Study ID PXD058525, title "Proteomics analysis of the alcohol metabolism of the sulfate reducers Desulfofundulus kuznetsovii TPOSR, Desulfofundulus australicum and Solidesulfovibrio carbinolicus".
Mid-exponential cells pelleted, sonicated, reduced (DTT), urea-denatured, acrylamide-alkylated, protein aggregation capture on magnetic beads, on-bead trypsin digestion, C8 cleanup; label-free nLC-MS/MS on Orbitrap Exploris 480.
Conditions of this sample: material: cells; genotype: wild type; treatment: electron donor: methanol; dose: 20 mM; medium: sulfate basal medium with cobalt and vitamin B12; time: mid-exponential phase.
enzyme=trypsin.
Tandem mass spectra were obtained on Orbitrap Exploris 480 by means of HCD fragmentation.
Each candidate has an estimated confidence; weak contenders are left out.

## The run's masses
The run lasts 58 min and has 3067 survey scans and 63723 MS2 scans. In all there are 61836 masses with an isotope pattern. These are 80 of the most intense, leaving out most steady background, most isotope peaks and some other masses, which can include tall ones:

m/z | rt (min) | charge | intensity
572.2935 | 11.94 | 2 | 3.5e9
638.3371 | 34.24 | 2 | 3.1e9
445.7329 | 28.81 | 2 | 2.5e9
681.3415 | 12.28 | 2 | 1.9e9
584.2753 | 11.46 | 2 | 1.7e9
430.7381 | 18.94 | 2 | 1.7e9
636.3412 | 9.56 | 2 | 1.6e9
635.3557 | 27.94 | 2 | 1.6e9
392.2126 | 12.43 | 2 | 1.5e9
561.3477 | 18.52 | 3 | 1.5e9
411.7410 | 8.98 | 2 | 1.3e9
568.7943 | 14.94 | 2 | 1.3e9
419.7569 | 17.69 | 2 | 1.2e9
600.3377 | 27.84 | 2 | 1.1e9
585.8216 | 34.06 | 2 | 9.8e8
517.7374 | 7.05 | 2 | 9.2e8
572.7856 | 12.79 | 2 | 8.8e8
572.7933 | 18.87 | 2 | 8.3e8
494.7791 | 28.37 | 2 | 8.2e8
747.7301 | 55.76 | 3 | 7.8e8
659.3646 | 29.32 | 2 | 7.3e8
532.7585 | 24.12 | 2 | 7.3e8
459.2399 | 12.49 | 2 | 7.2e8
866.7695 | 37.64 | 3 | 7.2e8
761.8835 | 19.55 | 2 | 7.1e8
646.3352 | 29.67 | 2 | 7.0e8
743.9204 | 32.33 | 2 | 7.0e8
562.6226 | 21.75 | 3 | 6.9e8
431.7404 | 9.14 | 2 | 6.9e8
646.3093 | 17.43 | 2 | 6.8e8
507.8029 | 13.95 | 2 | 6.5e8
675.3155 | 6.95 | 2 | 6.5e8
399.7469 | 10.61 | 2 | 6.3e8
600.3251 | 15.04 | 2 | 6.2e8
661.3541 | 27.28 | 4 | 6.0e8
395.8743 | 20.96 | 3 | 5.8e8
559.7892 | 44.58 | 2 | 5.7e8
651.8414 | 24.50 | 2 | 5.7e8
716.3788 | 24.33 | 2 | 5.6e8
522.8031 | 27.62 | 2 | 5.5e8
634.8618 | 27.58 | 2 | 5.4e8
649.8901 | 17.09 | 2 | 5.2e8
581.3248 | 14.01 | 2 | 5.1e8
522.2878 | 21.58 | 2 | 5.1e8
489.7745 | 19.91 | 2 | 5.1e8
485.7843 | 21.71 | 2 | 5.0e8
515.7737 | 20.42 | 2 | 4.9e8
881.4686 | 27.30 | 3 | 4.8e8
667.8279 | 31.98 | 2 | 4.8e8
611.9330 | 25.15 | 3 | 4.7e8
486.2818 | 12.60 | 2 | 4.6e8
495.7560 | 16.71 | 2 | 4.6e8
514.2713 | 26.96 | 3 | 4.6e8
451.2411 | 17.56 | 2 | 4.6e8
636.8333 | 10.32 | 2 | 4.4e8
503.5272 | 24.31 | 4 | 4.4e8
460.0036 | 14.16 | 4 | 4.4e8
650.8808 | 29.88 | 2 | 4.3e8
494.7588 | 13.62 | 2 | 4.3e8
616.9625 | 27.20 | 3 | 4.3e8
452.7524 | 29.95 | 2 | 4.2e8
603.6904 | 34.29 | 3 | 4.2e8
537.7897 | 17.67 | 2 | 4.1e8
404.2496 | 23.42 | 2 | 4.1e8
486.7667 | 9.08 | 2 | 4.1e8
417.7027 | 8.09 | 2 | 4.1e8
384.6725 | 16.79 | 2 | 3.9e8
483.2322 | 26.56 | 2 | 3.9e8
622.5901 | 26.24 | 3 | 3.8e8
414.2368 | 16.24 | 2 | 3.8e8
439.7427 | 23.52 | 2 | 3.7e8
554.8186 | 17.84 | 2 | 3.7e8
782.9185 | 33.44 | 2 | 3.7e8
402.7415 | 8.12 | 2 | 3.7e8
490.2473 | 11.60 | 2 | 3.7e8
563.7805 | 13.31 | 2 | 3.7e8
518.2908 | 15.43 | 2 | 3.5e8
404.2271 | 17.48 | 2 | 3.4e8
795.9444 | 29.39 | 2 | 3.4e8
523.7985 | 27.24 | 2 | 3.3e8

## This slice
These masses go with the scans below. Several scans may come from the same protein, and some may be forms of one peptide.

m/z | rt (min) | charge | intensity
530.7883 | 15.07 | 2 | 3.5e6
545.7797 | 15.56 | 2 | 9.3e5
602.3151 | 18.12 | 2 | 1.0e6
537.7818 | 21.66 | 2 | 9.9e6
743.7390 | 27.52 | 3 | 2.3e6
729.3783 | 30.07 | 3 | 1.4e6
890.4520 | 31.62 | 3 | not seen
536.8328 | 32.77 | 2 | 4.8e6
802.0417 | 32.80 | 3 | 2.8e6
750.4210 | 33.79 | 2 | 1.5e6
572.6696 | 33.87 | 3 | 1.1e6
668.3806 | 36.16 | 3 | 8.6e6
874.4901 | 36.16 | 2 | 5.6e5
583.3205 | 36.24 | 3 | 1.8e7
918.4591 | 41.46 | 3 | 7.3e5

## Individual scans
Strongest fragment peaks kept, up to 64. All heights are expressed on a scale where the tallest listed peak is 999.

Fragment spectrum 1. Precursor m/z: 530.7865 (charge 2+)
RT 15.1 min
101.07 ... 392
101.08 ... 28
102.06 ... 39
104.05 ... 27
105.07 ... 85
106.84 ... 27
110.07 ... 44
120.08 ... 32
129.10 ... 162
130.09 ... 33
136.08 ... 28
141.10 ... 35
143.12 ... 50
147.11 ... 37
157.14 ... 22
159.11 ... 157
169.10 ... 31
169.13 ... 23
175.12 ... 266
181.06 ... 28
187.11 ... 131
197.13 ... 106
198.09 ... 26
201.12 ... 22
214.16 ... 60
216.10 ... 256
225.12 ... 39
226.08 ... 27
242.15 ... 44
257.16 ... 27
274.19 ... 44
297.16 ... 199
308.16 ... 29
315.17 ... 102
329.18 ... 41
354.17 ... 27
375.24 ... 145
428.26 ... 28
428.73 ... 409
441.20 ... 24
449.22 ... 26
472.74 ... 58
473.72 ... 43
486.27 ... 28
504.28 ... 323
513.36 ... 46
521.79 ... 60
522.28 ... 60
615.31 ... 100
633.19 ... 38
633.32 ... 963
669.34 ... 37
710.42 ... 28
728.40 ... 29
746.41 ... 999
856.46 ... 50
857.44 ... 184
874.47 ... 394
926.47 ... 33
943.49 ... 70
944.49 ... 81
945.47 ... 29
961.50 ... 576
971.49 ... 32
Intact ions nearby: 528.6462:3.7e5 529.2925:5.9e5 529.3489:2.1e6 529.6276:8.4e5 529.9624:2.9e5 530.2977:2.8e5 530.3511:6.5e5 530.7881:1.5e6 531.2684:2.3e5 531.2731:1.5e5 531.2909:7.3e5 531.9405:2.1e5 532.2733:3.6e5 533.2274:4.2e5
Top hit: VSQIEETVR [confident, 99%]
Fragment ions:
175.12: y1
274.19: y2
375.24: y3
504.28: y4
633.32: y5
746.41: y6
874.47: y7
961.50: y8
187.11: b2
315.17: b3
257.16: y2-NH3
486.27: y4-H2O
615.31: y5-H2O
308.16: y5-H2O²⁺
728.40: y6-H2O
856.46: y7-H2O
857.44: y7-NH3
428.73: y7-H2O²⁺
943.49: y8-H2O
472.74: y8-NH3²⁺
169.10: b2-H2O
297.16: b3-H2O
159.11: a2
522.28: parent-NH3²⁺
198.09: internal SQ-H2O
201.12: internal TV
214.16: internal QI-CO
216.10: internal SQ
242.15: internal QI
329.18: internal SQI
101.07: imm. Q
102.06: imm. E
944.49: y8-H2O+i

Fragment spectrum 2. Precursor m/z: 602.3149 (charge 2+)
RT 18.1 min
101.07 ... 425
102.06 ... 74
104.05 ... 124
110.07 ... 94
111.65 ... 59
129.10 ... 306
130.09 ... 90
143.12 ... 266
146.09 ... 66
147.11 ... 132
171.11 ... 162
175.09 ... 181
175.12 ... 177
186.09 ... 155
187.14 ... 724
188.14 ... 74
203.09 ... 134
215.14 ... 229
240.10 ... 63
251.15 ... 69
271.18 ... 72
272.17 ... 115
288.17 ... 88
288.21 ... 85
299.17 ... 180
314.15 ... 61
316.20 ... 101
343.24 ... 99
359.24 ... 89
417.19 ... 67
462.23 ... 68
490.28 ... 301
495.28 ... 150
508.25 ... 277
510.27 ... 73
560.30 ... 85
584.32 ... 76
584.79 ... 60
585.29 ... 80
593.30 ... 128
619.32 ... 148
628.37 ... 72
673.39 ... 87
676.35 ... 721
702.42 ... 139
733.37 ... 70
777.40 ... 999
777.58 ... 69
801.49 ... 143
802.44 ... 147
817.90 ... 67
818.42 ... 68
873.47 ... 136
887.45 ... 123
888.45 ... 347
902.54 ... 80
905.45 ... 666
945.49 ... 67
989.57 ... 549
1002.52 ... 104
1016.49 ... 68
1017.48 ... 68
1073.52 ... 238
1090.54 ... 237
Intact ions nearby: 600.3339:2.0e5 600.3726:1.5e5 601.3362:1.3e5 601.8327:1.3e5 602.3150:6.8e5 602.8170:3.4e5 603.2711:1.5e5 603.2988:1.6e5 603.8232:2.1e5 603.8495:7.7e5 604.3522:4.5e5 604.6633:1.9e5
Top hit: LGQQTGEMAIR [possible, 50%]; or LGQQTGEMALR [possible, 50%]
These differ only by I and L, which have the same mass.
Fragment ions, taking the likeliest candidate:
175.12: y1
288.21: y2
359.24: y3
490.28: y4
619.32: y5
676.35: y6
777.40: y7
905.45: y8
1090.54: y10
171.11: b2
299.17: b3
585.29: b6
887.45: y8-H2O
888.45: y8-NH3
1016.49: y9-NH3
508.25: y9-H2O²⁺
1073.52: y10-NH3
510.27: b5-H2O
143.12: a2
271.18: a3
593.30: parent-H2O²⁺
175.09: internal MA-CO
186.09: internal GQ
203.09: internal MA
314.15: internal GQQ
101.07: imm. Q
102.06: imm. E
104.05: imm. M

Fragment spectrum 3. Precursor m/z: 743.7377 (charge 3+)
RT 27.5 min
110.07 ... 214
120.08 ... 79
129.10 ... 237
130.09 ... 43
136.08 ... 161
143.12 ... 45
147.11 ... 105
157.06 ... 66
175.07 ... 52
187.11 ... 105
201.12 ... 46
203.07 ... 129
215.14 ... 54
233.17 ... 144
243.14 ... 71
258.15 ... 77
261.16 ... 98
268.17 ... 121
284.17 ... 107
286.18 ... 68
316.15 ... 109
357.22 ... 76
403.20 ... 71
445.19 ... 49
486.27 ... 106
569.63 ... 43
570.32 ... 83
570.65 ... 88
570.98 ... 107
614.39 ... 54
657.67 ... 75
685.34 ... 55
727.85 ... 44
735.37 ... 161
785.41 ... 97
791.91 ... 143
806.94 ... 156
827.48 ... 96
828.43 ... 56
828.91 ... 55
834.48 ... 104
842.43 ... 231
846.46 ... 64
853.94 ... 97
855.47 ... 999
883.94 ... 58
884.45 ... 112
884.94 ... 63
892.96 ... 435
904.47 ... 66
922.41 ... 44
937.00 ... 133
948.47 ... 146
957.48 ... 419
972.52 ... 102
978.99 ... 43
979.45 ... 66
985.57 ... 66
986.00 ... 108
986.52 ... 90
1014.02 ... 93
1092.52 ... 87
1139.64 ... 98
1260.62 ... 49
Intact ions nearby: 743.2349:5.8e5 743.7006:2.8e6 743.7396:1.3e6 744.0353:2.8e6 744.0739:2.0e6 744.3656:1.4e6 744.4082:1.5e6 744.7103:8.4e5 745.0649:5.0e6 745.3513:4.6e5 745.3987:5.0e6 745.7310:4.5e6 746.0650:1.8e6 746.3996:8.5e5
Top hit: VSVAYPPLSSDKGTPLLSQNR [probable, 90%]
Fragment ions:
855.47: y16²⁺
937.00: y17²⁺
972.52: y18²⁺
187.11: b2
286.18: b3
357.22: b4
827.48: b8
806.94: b16²⁺
846.46: y16-H2O²⁺
268.17: b3-H2O
258.15: internal SVA
136.08: imm. Y

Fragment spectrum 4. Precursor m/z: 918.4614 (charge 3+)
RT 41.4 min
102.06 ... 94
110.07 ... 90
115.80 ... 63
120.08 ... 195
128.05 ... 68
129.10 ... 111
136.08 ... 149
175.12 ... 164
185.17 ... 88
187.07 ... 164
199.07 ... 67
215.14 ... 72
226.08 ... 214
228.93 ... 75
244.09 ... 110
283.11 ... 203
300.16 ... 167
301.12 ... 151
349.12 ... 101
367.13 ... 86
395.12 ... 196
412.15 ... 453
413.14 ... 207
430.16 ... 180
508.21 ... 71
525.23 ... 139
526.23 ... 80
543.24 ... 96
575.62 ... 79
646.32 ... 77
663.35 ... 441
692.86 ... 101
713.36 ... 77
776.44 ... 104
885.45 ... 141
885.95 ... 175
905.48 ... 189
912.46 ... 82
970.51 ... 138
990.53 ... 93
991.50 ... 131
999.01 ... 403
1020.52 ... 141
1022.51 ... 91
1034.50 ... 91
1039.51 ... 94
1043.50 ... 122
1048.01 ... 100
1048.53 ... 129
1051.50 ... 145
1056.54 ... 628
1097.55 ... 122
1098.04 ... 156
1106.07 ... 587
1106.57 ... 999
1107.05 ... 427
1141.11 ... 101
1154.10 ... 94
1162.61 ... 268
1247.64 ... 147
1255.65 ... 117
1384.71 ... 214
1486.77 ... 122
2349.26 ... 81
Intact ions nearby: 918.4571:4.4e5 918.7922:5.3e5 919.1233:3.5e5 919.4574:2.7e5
Top hit: ENGEIVDGGLGNLTHNLDELPYIDR [confident, 99%]
Fragment ions:
175.12: y1
663.35: y5
776.44: y6
905.48: y7
1020.52: y8
1247.64: y10
1384.71: y11
692.86: y11²⁺
885.45: y15²⁺
970.51: y17²⁺
999.01: y18²⁺
1056.54: y19²⁺
1106.07: y20²⁺
1162.61: y21²⁺
1255.65: y23²⁺
244.09: b2
301.12: b3
430.16: b4
543.24: b5
646.32: y5-NH3
1048.01: y19-NH3²⁺
1097.55: y20-NH3²⁺
1154.10: y21-NH3²⁺
226.08: b2-H2O
283.11: b3-H2O
412.15: b4-H2O
413.14: b4-NH3
525.23: b5-H2O
526.23: b5-NH3
102.06: a1
912.46: parent-H2O³⁺
187.07: internal GE
215.14: internal LT
300.16: internal GEI
110.07: imm. H
136.08: imm. Y
885.95: y15²⁺+i
1106.57: y20²⁺+i

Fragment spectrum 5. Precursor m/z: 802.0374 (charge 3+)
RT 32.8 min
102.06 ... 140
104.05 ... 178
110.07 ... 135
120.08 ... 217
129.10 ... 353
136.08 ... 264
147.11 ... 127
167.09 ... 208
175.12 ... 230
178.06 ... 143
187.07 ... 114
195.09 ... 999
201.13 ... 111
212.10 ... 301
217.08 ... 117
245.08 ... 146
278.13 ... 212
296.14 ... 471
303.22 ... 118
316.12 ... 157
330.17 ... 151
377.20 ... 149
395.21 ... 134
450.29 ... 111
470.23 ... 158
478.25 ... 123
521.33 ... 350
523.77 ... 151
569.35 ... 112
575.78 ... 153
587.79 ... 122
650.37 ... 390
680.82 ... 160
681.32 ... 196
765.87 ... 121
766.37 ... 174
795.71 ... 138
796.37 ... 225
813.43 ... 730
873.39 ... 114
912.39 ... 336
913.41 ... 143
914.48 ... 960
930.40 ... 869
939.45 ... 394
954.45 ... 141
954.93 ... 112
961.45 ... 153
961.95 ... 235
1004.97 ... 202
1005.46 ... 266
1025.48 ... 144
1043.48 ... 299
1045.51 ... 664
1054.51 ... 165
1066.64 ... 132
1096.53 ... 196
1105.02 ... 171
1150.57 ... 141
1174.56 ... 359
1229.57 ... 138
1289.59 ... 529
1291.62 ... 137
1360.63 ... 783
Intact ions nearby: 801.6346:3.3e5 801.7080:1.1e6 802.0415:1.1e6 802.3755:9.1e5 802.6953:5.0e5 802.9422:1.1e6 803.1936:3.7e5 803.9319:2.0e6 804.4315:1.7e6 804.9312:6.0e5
Top hit: GHTVTFDDGIADEMTYEAFKR at M+1 [confident, 99%]
Fragment ions:
175.12: y1
303.22: y2
450.29: y3
521.33: y4
650.37: y5
813.43: y6
914.48: y7
1045.51: y8
1174.56: y9
587.79: y9²⁺
1289.59: y10
1360.63: y11
680.82: y11²⁺
765.87: y13²⁺
954.45: y16²⁺
1004.97: y17²⁺
1054.51: y18²⁺
1105.02: y19²⁺
195.09: b2
296.14: b3
395.21: b4
873.39: b8
930.40: b9
1043.48: b10
1229.57: b12
278.13: b3-H2O
377.20: b4-H2O
478.25: b5-H2O
912.39: b9-H2O
1025.48: b10-H2O
1096.53: b11-H2O
167.09: a2
795.71: parent-H2O³⁺
187.07: internal AD
201.13: internal TV
217.08: internal DE-CO
245.08: internal DE
316.12: internal ADE
102.06: imm. E
104.05: imm. M
110.07: imm. H
120.08: imm. F
136.08: imm. Y
681.32: y11²⁺+i
766.37: y13²⁺+i

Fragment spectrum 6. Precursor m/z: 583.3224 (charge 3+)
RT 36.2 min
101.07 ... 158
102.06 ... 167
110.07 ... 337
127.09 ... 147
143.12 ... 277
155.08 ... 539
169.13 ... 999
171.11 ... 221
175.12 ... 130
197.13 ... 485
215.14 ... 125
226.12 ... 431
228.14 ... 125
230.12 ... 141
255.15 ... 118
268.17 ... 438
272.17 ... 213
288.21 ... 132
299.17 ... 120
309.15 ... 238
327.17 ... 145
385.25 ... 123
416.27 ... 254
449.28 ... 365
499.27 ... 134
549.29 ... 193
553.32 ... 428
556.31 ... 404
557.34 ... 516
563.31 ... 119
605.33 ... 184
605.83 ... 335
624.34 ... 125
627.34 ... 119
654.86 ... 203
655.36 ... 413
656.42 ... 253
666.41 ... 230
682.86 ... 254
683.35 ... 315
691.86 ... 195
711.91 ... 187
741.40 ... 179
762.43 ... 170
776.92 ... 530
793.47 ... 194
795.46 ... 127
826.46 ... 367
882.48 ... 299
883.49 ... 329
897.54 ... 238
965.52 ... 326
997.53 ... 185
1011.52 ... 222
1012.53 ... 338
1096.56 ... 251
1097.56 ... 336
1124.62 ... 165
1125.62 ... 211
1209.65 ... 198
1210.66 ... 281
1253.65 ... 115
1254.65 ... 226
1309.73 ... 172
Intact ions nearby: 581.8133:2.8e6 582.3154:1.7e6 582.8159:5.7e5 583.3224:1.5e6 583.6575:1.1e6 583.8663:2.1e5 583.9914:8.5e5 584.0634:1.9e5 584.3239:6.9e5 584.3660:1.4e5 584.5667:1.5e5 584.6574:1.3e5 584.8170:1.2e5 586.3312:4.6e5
Top hit: PGATIVLMGDHVTALPR [confident, 99%]
Fragment ions:
175.12: y1
272.17: y2
385.25: y3
557.34: y5
656.42: y6
793.47: y7
965.52: y9
1096.56: y10
1209.65: y11
605.33: y11²⁺
654.86: y12²⁺
155.08: b2
226.12: b3
327.17: b4
255.15: y2-NH3
309.15: b4-H2O
127.09: a2
299.17: a4
230.12: internal GAT
110.07: imm. H
1097.56: y10+i
1210.66: y11+i
Probable second peptide in the scan: PVAVQELESELHQLR (3+, m/z 583.32): b2 197.13, b3 268.17, y2 288.21, y3 416.27, y4 553.32, b6 624.34, y5 666.41, y6 795.46, y7 882.48

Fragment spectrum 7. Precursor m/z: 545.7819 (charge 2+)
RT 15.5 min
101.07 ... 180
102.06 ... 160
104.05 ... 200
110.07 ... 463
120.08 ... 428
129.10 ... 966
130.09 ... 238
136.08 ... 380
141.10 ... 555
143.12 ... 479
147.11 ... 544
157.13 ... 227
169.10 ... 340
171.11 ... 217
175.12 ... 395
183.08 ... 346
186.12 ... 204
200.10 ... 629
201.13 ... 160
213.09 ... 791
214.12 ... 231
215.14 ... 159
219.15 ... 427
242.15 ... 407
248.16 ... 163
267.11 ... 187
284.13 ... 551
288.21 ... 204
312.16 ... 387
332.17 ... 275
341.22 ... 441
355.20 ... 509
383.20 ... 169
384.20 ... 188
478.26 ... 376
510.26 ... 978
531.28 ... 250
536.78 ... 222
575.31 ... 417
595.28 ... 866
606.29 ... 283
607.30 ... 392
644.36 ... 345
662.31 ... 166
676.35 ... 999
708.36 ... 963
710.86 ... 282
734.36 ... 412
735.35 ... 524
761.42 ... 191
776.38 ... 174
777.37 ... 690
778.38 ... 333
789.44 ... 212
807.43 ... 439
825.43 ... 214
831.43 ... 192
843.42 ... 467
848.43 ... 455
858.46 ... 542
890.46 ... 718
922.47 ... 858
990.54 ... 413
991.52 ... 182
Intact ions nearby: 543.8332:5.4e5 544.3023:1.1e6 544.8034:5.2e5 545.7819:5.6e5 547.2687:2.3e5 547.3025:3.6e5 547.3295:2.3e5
Top hit: APDVIAM(ox)ETK [confident, 99%]
Fragment ions:
147.11: y1
248.16: y2
595.28: y5
708.36: y6
807.43: y7
922.47: y8
510.26: y9²⁺
169.10: b2
284.13: b3
383.20: b4
129.10: y1-H2O
130.09: y1-NH3
858.46: y8-CH4SO
478.26: b5-H2O
141.10: a2
355.20: a4
536.78: parent-H2O²⁺
312.16: internal PDV
332.17: internal IAM(ox)
102.06: imm. E
104.05: imm. M

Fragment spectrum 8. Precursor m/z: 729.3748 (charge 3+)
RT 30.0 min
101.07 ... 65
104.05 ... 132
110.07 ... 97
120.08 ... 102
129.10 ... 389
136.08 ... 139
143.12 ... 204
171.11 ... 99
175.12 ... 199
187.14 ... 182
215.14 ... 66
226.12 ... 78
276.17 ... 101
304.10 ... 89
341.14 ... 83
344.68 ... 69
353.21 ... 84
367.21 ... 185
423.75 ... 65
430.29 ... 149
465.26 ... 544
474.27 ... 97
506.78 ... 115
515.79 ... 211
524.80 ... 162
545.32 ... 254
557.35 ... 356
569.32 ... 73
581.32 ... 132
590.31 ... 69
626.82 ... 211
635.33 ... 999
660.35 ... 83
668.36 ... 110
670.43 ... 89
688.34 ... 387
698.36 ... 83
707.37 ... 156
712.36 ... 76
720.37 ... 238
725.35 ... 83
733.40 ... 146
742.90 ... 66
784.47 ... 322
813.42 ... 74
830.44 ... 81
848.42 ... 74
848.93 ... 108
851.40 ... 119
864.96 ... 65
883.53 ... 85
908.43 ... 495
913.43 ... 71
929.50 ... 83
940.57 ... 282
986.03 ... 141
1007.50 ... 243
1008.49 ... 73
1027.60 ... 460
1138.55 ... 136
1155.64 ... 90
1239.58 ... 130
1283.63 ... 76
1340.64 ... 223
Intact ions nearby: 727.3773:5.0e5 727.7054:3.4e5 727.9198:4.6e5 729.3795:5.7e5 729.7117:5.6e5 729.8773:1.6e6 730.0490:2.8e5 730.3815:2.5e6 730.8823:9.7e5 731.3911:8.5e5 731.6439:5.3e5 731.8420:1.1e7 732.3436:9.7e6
Top hit: KAGLEPHITTMVGYPWETR [confident, 99%]
Fragment ions:
175.12: y1
276.17: y2
688.34: y5
344.68: y5²⁺
851.40: y6
908.43: y7
1007.50: y8
1138.55: y9
1239.58: y10
1340.64: y11
733.40: b7
367.21: b7²⁺
423.75: b8²⁺
474.27: b9²⁺
524.80: b10²⁺
590.31: b11²⁺
668.36: b13²⁺
465.26: b9-H2O²⁺
515.79: b10-H2O²⁺
581.32: b11-H2O²⁺
104.05: imm. M
110.07: imm. H
136.08: imm. Y

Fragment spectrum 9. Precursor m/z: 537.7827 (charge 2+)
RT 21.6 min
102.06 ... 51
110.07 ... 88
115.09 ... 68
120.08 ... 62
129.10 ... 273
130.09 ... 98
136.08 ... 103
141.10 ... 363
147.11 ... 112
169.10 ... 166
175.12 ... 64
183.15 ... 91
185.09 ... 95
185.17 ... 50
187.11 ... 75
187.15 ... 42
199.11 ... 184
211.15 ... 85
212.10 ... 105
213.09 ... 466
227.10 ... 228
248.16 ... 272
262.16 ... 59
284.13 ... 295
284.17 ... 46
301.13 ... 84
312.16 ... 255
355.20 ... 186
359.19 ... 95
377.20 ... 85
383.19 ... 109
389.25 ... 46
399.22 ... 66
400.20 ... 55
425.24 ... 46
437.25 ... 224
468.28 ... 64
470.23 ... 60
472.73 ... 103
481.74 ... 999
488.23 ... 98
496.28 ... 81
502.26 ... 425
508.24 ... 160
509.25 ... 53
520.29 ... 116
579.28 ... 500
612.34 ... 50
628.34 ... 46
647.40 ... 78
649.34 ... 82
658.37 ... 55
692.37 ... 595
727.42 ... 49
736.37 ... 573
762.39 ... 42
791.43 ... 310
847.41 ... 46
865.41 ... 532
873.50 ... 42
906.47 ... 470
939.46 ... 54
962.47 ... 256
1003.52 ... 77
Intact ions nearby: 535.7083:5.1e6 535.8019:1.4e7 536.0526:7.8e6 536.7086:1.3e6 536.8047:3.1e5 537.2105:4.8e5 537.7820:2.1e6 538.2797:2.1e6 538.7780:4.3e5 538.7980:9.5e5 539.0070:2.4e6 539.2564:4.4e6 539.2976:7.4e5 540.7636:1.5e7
Against scan 7, the neutral mass is about 16.00 Da lighter. Shared peaks include scan 7's b2, b3, b4, y1 and y2. Moved by the same mass, divided by the ion's charge: that scan's y5 to 579.28, y6 to 692.37, y7 to 791.43, y8 to 906.47, y9²⁺ to 502.26.
Top hit: APDVIAMETK [confident, 99%]
Fragment ions:
147.11: y1
248.16: y2
377.20: y3
579.28: y5
692.37: y6
791.43: y7
906.47: y8
1003.52: y9
502.26: y9²⁺
169.10: b2
284.13: b3
383.19: b4
496.28: b5
129.10: y1-H2O
130.09: y1-NH3
359.19: y3-H2O
141.10: a2
355.20: a4
468.28: a5
312.16: internal PDV
399.22: internal DVIA
425.24: internal PDVI
102.06: imm. E

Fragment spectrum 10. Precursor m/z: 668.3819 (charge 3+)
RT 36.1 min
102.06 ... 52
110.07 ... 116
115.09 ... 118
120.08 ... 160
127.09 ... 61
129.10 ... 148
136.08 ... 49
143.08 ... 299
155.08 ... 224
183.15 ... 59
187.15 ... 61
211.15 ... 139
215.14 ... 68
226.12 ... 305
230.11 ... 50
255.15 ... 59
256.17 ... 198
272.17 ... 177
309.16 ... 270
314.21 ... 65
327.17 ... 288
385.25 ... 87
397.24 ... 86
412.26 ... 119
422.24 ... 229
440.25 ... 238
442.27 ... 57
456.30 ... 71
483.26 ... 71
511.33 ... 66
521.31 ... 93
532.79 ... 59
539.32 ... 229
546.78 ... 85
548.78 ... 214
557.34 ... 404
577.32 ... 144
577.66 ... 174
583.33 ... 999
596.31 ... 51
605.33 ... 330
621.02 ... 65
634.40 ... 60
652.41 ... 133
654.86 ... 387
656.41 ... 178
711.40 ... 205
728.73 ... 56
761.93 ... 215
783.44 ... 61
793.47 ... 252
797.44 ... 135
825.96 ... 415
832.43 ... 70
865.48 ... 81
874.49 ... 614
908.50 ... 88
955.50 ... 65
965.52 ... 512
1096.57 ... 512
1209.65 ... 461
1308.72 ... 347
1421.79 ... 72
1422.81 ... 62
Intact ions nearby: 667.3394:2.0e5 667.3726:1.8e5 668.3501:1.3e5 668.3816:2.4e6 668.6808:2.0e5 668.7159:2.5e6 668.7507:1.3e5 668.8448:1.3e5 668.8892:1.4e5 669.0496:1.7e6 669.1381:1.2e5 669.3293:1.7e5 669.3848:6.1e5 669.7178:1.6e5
Against scan 6, the neutral mass is about 255.18 Da heavier. Recurring here: scan 6's y5, y6, y7, y9, y10, y11, y11²⁺ and y12²⁺.
Top hit: AALPGATIVLMGDHVTALPR [confident, 99%]
Fragment ions:
272.17: y2
385.25: y3
456.30: y4
557.34: y5
656.41: y6
793.47: y7
397.24: y7²⁺
908.50: y8
965.52: y9
483.26: y9²⁺
1096.57: y10
548.78: y10²⁺
1209.65: y11
605.33: y11²⁺
1308.72: y12
654.86: y12²⁺
1421.79: y13
711.40: y13²⁺
761.93: y14²⁺
797.44: y15²⁺
825.96: y16²⁺
874.49: y17²⁺
583.33: y17³⁺
621.02: y18³⁺
143.08: b2
256.17: b3
255.15: y2-NH3
865.48: y17-H2O²⁺
115.09: a2
127.09: internal PG-CO
155.08: internal PG
183.15: internal LP-CO
187.15: internal TI-CO
211.15: internal LP
215.14: internal TI
226.12: internal PGA
230.11: internal GAT
314.21: internal TIV
327.17: internal PGAT
440.25: internal PGATI
539.32: internal PGATIV
110.07: imm. H

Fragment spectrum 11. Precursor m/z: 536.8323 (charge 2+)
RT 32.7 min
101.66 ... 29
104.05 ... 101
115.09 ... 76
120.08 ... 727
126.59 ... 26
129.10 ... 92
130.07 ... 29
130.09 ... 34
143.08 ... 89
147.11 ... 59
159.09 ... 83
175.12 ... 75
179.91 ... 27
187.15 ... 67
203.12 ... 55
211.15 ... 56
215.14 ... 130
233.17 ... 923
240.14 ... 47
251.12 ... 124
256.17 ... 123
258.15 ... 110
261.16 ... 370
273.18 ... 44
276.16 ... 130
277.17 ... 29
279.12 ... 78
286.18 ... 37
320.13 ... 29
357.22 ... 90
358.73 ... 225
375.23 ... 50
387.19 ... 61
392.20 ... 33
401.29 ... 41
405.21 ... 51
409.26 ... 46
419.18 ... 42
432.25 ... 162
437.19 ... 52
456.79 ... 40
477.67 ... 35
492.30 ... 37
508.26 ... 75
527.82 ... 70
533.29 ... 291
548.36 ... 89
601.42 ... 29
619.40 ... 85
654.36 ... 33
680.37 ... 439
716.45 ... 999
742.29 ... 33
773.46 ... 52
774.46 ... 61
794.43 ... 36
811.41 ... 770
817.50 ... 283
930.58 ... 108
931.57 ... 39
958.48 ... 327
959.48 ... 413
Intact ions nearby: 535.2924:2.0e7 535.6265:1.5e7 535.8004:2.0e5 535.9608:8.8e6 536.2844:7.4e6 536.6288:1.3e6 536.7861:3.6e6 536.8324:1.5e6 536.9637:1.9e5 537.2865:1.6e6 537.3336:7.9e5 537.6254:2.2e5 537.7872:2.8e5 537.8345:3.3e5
Top hit: AALTPAFIIR [confident, 99%]
Fragment ions:
175.12: y1
401.29: y3
548.36: y4
619.40: y5
716.45: y6
358.73: y6²⁺
817.50: y7
409.26: y7²⁺
930.58: y8
143.08: b2
256.17: b3
357.22: b4
456.79: y8-H2O²⁺
115.09: a2
527.82: parent-H2O²⁺
286.18: internal ALT
120.08: imm. F
Probable second peptide in the scan: IFMFTGVEK (2+, m/z 536.28): y1 147.11, b2 261.16, y2 276.16, y3 375.23, b3 392.20, y4 432.25, y5 533.29, y6 680.37, y7 811.41, y8 958.48

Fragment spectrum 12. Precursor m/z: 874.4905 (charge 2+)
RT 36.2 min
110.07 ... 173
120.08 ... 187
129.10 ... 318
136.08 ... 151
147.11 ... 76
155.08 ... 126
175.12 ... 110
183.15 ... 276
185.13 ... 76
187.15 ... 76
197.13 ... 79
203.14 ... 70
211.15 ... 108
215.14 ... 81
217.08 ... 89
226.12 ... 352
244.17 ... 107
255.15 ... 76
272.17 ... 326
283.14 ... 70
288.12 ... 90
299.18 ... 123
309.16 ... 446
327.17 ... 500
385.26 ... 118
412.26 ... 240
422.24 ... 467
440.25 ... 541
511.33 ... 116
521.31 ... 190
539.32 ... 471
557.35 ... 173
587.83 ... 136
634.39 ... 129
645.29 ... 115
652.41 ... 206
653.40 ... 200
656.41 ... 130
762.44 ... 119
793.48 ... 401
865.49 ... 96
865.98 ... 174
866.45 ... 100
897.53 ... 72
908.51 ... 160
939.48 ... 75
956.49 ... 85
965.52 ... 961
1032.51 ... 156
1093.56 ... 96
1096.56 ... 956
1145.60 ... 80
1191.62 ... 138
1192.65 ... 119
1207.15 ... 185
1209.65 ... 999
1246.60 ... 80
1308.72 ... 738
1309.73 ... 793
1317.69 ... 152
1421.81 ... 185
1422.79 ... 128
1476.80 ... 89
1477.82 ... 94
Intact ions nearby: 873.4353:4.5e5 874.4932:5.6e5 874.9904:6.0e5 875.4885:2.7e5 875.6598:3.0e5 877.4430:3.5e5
Same neutral mass as scan 6, at another charge and at about the same time. Recurring here: scan 6's y2, y3, y5, y6, y7, y9, y10 and y11.
Top hit: PGATIVLMGDHVTALPR [confident, 99%]
Fragment ions:
175.12: y1
272.17: y2
385.26: y3
557.35: y5
656.41: y6
793.48: y7
908.51: y8
965.52: y9
1096.56: y10
1209.65: y11
1308.72: y12
1421.81: y13
155.08: b2
226.12: b3
327.17: b4
440.25: b5
539.32: b6
652.41: b7
1191.62: b12
1476.80: b15
255.15: y2-NH3
309.16: b4-H2O
422.24: b5-H2O
521.31: b6-H2O
634.39: b7-H2O
299.18: a4
412.26: a5
511.33: a6
865.49: parent-H2O²⁺
865.98: parent-NH3²⁺
183.15: internal LP-CO
185.13: internal AL
187.15: internal TI-CO
197.13: internal TI-H2O
211.15: internal LP
215.14: internal TI
110.07: imm. H
1309.73: y12+i

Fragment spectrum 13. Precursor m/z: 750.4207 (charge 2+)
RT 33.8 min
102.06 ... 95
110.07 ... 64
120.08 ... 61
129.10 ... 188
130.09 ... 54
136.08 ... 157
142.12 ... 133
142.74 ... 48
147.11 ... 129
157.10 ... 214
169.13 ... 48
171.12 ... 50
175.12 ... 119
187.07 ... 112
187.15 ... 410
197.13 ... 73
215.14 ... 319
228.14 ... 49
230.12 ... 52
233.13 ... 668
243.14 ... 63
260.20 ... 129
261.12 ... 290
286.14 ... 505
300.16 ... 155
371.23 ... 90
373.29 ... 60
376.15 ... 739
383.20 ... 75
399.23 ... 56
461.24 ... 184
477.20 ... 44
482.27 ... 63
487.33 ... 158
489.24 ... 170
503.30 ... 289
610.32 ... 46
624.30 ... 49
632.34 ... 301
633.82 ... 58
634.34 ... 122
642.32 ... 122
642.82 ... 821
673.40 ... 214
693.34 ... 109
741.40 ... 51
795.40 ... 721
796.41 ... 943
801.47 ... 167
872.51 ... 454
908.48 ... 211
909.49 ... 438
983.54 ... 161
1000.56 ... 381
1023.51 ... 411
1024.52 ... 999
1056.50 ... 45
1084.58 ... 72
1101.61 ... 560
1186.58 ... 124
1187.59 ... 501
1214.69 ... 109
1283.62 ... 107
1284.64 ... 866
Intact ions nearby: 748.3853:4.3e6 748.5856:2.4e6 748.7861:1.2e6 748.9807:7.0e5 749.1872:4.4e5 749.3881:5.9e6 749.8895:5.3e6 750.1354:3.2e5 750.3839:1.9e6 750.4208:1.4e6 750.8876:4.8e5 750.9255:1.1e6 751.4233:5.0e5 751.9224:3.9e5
Top hit: VGELTQAQWNLLK [confident, 99%]
Fragment ions:
147.11: y1
260.20: y2
373.29: y3
487.33: y4
673.40: y5
801.47: y6
872.51: y7
1000.56: y8
1101.61: y9
1214.69: y10
157.10: b2
286.14: b3
399.23: b4
130.09: y1-NH3
983.54: y8-NH3
1084.58: y9-NH3
482.27: b5-H2O
610.32: b6-H2O
129.10: a2
371.23: a4
300.16: internal GEL
102.06: imm. E

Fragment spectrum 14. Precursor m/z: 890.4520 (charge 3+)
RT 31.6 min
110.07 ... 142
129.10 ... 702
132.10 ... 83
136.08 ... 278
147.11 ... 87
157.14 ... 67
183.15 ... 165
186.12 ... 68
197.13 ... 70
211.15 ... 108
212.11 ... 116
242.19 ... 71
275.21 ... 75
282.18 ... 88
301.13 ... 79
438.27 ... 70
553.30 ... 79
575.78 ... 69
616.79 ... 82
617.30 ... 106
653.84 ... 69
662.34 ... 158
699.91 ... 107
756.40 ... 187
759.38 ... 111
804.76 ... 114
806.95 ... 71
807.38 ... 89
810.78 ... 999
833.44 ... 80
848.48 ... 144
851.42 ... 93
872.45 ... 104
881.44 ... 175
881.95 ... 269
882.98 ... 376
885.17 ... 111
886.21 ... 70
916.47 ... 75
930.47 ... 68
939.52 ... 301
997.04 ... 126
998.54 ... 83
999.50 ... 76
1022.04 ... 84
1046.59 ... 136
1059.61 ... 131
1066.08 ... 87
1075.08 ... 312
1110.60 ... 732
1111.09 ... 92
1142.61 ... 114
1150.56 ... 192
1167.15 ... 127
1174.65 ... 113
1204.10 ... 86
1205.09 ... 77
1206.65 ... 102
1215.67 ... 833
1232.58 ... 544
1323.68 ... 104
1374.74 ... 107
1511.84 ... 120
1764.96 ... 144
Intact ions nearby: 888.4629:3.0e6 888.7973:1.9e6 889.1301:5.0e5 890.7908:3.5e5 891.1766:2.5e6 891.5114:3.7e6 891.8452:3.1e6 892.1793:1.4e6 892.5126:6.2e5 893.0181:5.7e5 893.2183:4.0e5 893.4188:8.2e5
Top hit: none found

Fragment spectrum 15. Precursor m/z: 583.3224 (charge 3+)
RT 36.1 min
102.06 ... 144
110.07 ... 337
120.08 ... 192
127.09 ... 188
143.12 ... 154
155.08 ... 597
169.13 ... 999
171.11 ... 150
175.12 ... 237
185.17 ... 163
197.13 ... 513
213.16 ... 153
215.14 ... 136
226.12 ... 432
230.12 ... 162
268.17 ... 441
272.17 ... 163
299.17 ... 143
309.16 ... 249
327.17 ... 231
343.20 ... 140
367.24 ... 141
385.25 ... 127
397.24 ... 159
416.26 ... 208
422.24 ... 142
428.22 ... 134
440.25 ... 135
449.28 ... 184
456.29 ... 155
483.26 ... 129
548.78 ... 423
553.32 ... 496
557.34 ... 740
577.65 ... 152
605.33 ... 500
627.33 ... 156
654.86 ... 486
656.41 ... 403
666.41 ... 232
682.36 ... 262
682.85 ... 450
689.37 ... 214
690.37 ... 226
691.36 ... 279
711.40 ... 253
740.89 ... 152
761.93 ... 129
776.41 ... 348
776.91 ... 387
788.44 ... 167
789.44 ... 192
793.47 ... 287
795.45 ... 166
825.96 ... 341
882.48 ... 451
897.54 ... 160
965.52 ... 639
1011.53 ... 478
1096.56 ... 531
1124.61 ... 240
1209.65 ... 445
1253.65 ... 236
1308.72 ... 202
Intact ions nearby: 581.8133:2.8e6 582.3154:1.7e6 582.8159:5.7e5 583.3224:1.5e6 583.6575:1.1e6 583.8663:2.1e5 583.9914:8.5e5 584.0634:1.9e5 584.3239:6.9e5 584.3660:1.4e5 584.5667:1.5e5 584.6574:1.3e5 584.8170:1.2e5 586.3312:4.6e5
The same precursor as scan 6 and at about the same time. The peaks in common include scan 6's y5, y6, y7, y9, y10, y11, y11²⁺ and y12²⁺.
Top hit: PGATIVLMGDHVTALPR [confident, 99%]
Fragment ions:
175.12: y1
272.17: y2
385.25: y3
456.29: y4
557.34: y5
656.41: y6
793.47: y7
397.24: y7²⁺
965.52: y9
483.26: y9²⁺
1096.56: y10
548.78: y10²⁺
1209.65: y11
605.33: y11²⁺
1308.72: y12
654.86: y12²⁺
711.40: y13²⁺
761.93: y14²⁺
825.96: y16²⁺
155.08: b2
226.12: b3
327.17: b4
440.25: b5
682.36: b14²⁺
788.44: y15-H2O²⁺
309.16: b4-H2O
422.24: b5-H2O
127.09: a2
299.17: a4
577.65: parent-NH3³⁺
185.17: internal IV-CO
197.13: internal TI-H2O
213.16: internal IV
215.14: internal TI
230.12: internal GAT
343.20: internal GATI
110.07: imm. H

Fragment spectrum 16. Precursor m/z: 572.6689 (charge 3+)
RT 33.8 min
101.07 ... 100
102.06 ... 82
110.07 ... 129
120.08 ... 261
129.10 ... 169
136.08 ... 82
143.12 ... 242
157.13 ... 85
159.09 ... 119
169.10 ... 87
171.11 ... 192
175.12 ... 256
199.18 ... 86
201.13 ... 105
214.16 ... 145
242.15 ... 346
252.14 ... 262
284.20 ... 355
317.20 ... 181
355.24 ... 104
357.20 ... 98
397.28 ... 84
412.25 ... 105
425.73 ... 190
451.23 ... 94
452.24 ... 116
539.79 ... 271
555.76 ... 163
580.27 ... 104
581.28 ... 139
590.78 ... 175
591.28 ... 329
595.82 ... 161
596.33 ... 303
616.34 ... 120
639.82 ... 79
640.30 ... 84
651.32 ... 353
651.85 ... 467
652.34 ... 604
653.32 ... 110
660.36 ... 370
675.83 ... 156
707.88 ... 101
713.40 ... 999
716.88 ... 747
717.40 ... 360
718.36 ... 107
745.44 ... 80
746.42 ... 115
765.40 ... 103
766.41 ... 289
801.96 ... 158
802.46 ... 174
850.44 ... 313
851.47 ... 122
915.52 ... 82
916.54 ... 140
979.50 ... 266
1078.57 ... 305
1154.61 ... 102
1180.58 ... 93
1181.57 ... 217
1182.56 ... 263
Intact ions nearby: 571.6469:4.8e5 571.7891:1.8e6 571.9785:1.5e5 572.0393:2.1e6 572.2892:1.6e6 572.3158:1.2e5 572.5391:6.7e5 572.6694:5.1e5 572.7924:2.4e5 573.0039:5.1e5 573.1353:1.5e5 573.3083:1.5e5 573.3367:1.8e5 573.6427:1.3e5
Top hit: LGIIQIVEHPALDAAR [confident, 99%]
Fragment ions:
175.12: y1
317.20: y3
616.34: y6
713.40: y7
357.20: y7²⁺
850.44: y8
425.73: y8²⁺
979.50: y9
1078.57: y10
539.79: y10²⁺
596.33: y11²⁺
660.36: y12²⁺
801.96: y15²⁺
171.11: b2
284.20: b3
397.28: b4
651.85: y12-NH3²⁺
143.12: a2
169.10: internal PA
214.16: internal IQ-CO
242.15: internal IQ
355.24: internal IIQ
412.25: internal GIIQ
101.07: imm. Q
102.06: imm. E
110.07: imm. H

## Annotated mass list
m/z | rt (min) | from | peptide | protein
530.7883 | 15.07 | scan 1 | VSQIEETVR | B12-binding domain-containing radical SAM protein (A0A4P6HGX7)
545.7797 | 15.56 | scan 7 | APDVIAM(ox)ETK | B12-binding domain-containing radical SAM protein (A0A4P6HGX7)
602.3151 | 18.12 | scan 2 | LGQQTGEMAIR (I or L uncertain) | Putative ABC transport system substrate-binding protein (A0A1M4ZJA6)
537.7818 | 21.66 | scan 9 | APDVIAMETK | B12-binding domain-containing radical SAM protein (A0A4P6HGX7)
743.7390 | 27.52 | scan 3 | VSVAYPPLSSDKGTPLLSQNR | B12-binding domain-containing radical SAM protein (A0A4P6HGX7)
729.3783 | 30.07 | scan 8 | KAGLEPHITTMVGYPWETR | B12-binding domain-containing radical SAM protein (A0A4P6HGX7)
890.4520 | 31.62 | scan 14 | unassigned | -
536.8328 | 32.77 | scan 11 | AALTPAFIIR | B12-binding domain-containing radical SAM protein (A0A4P6HGX7)
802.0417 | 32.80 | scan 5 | GHTVTFDDGIADEMTYEAFKR at M+1 | B12-binding domain-containing radical SAM protein (A0A4P6HGX7)
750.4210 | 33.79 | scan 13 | VGELTQAQWNLLK | B12-binding domain-containing radical SAM protein (A0A4P6HGX7)
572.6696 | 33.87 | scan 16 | LGIIQIVEHPALDAAR | Putative ABC transport system substrate-binding protein (A0A1M4ZJA6)
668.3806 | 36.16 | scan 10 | AALPGATIVLMGDHVTALPR | B12-binding domain-containing radical SAM protein (A0A4P6HGX7)
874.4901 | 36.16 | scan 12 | PGATIVLMGDHVTALPR | B12-binding domain-containing radical SAM protein (A0A4P6HGX7)
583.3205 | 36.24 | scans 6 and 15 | PGATIVLMGDHVTALPR | B12-binding domain-containing radical SAM protein (A0A4P6HGX7)
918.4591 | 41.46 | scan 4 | ENGEIVDGGLGNLTHNLDELPYIDR | B12-binding domain-containing radical SAM protein (A0A4P6HGX7)

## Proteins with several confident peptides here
- Scans 1, 3, 4, 5, 6, 7, 8, 9, 10, 11, 12, 13 and 15: 10 peptides of B12-binding domain-containing radical SAM protein (C3Y92_03580, A0A4P6HGX7, Solidesulfovibrio carbinolicus). These scans cover residues 3-23, 50-70, 76-85, 101-120, 163-187, 296-308, 336-344, 348-366 and 445-454 of its 491 residues.
- Scans 2 and 16: 2 peptides of Putative ABC transport system substrate-binding protein (SAMN02745218_01619, A0A1M4ZJA6, Desulfofundulus australicus). These scans cover residues 38-53 and 273-283 of its 330 residues.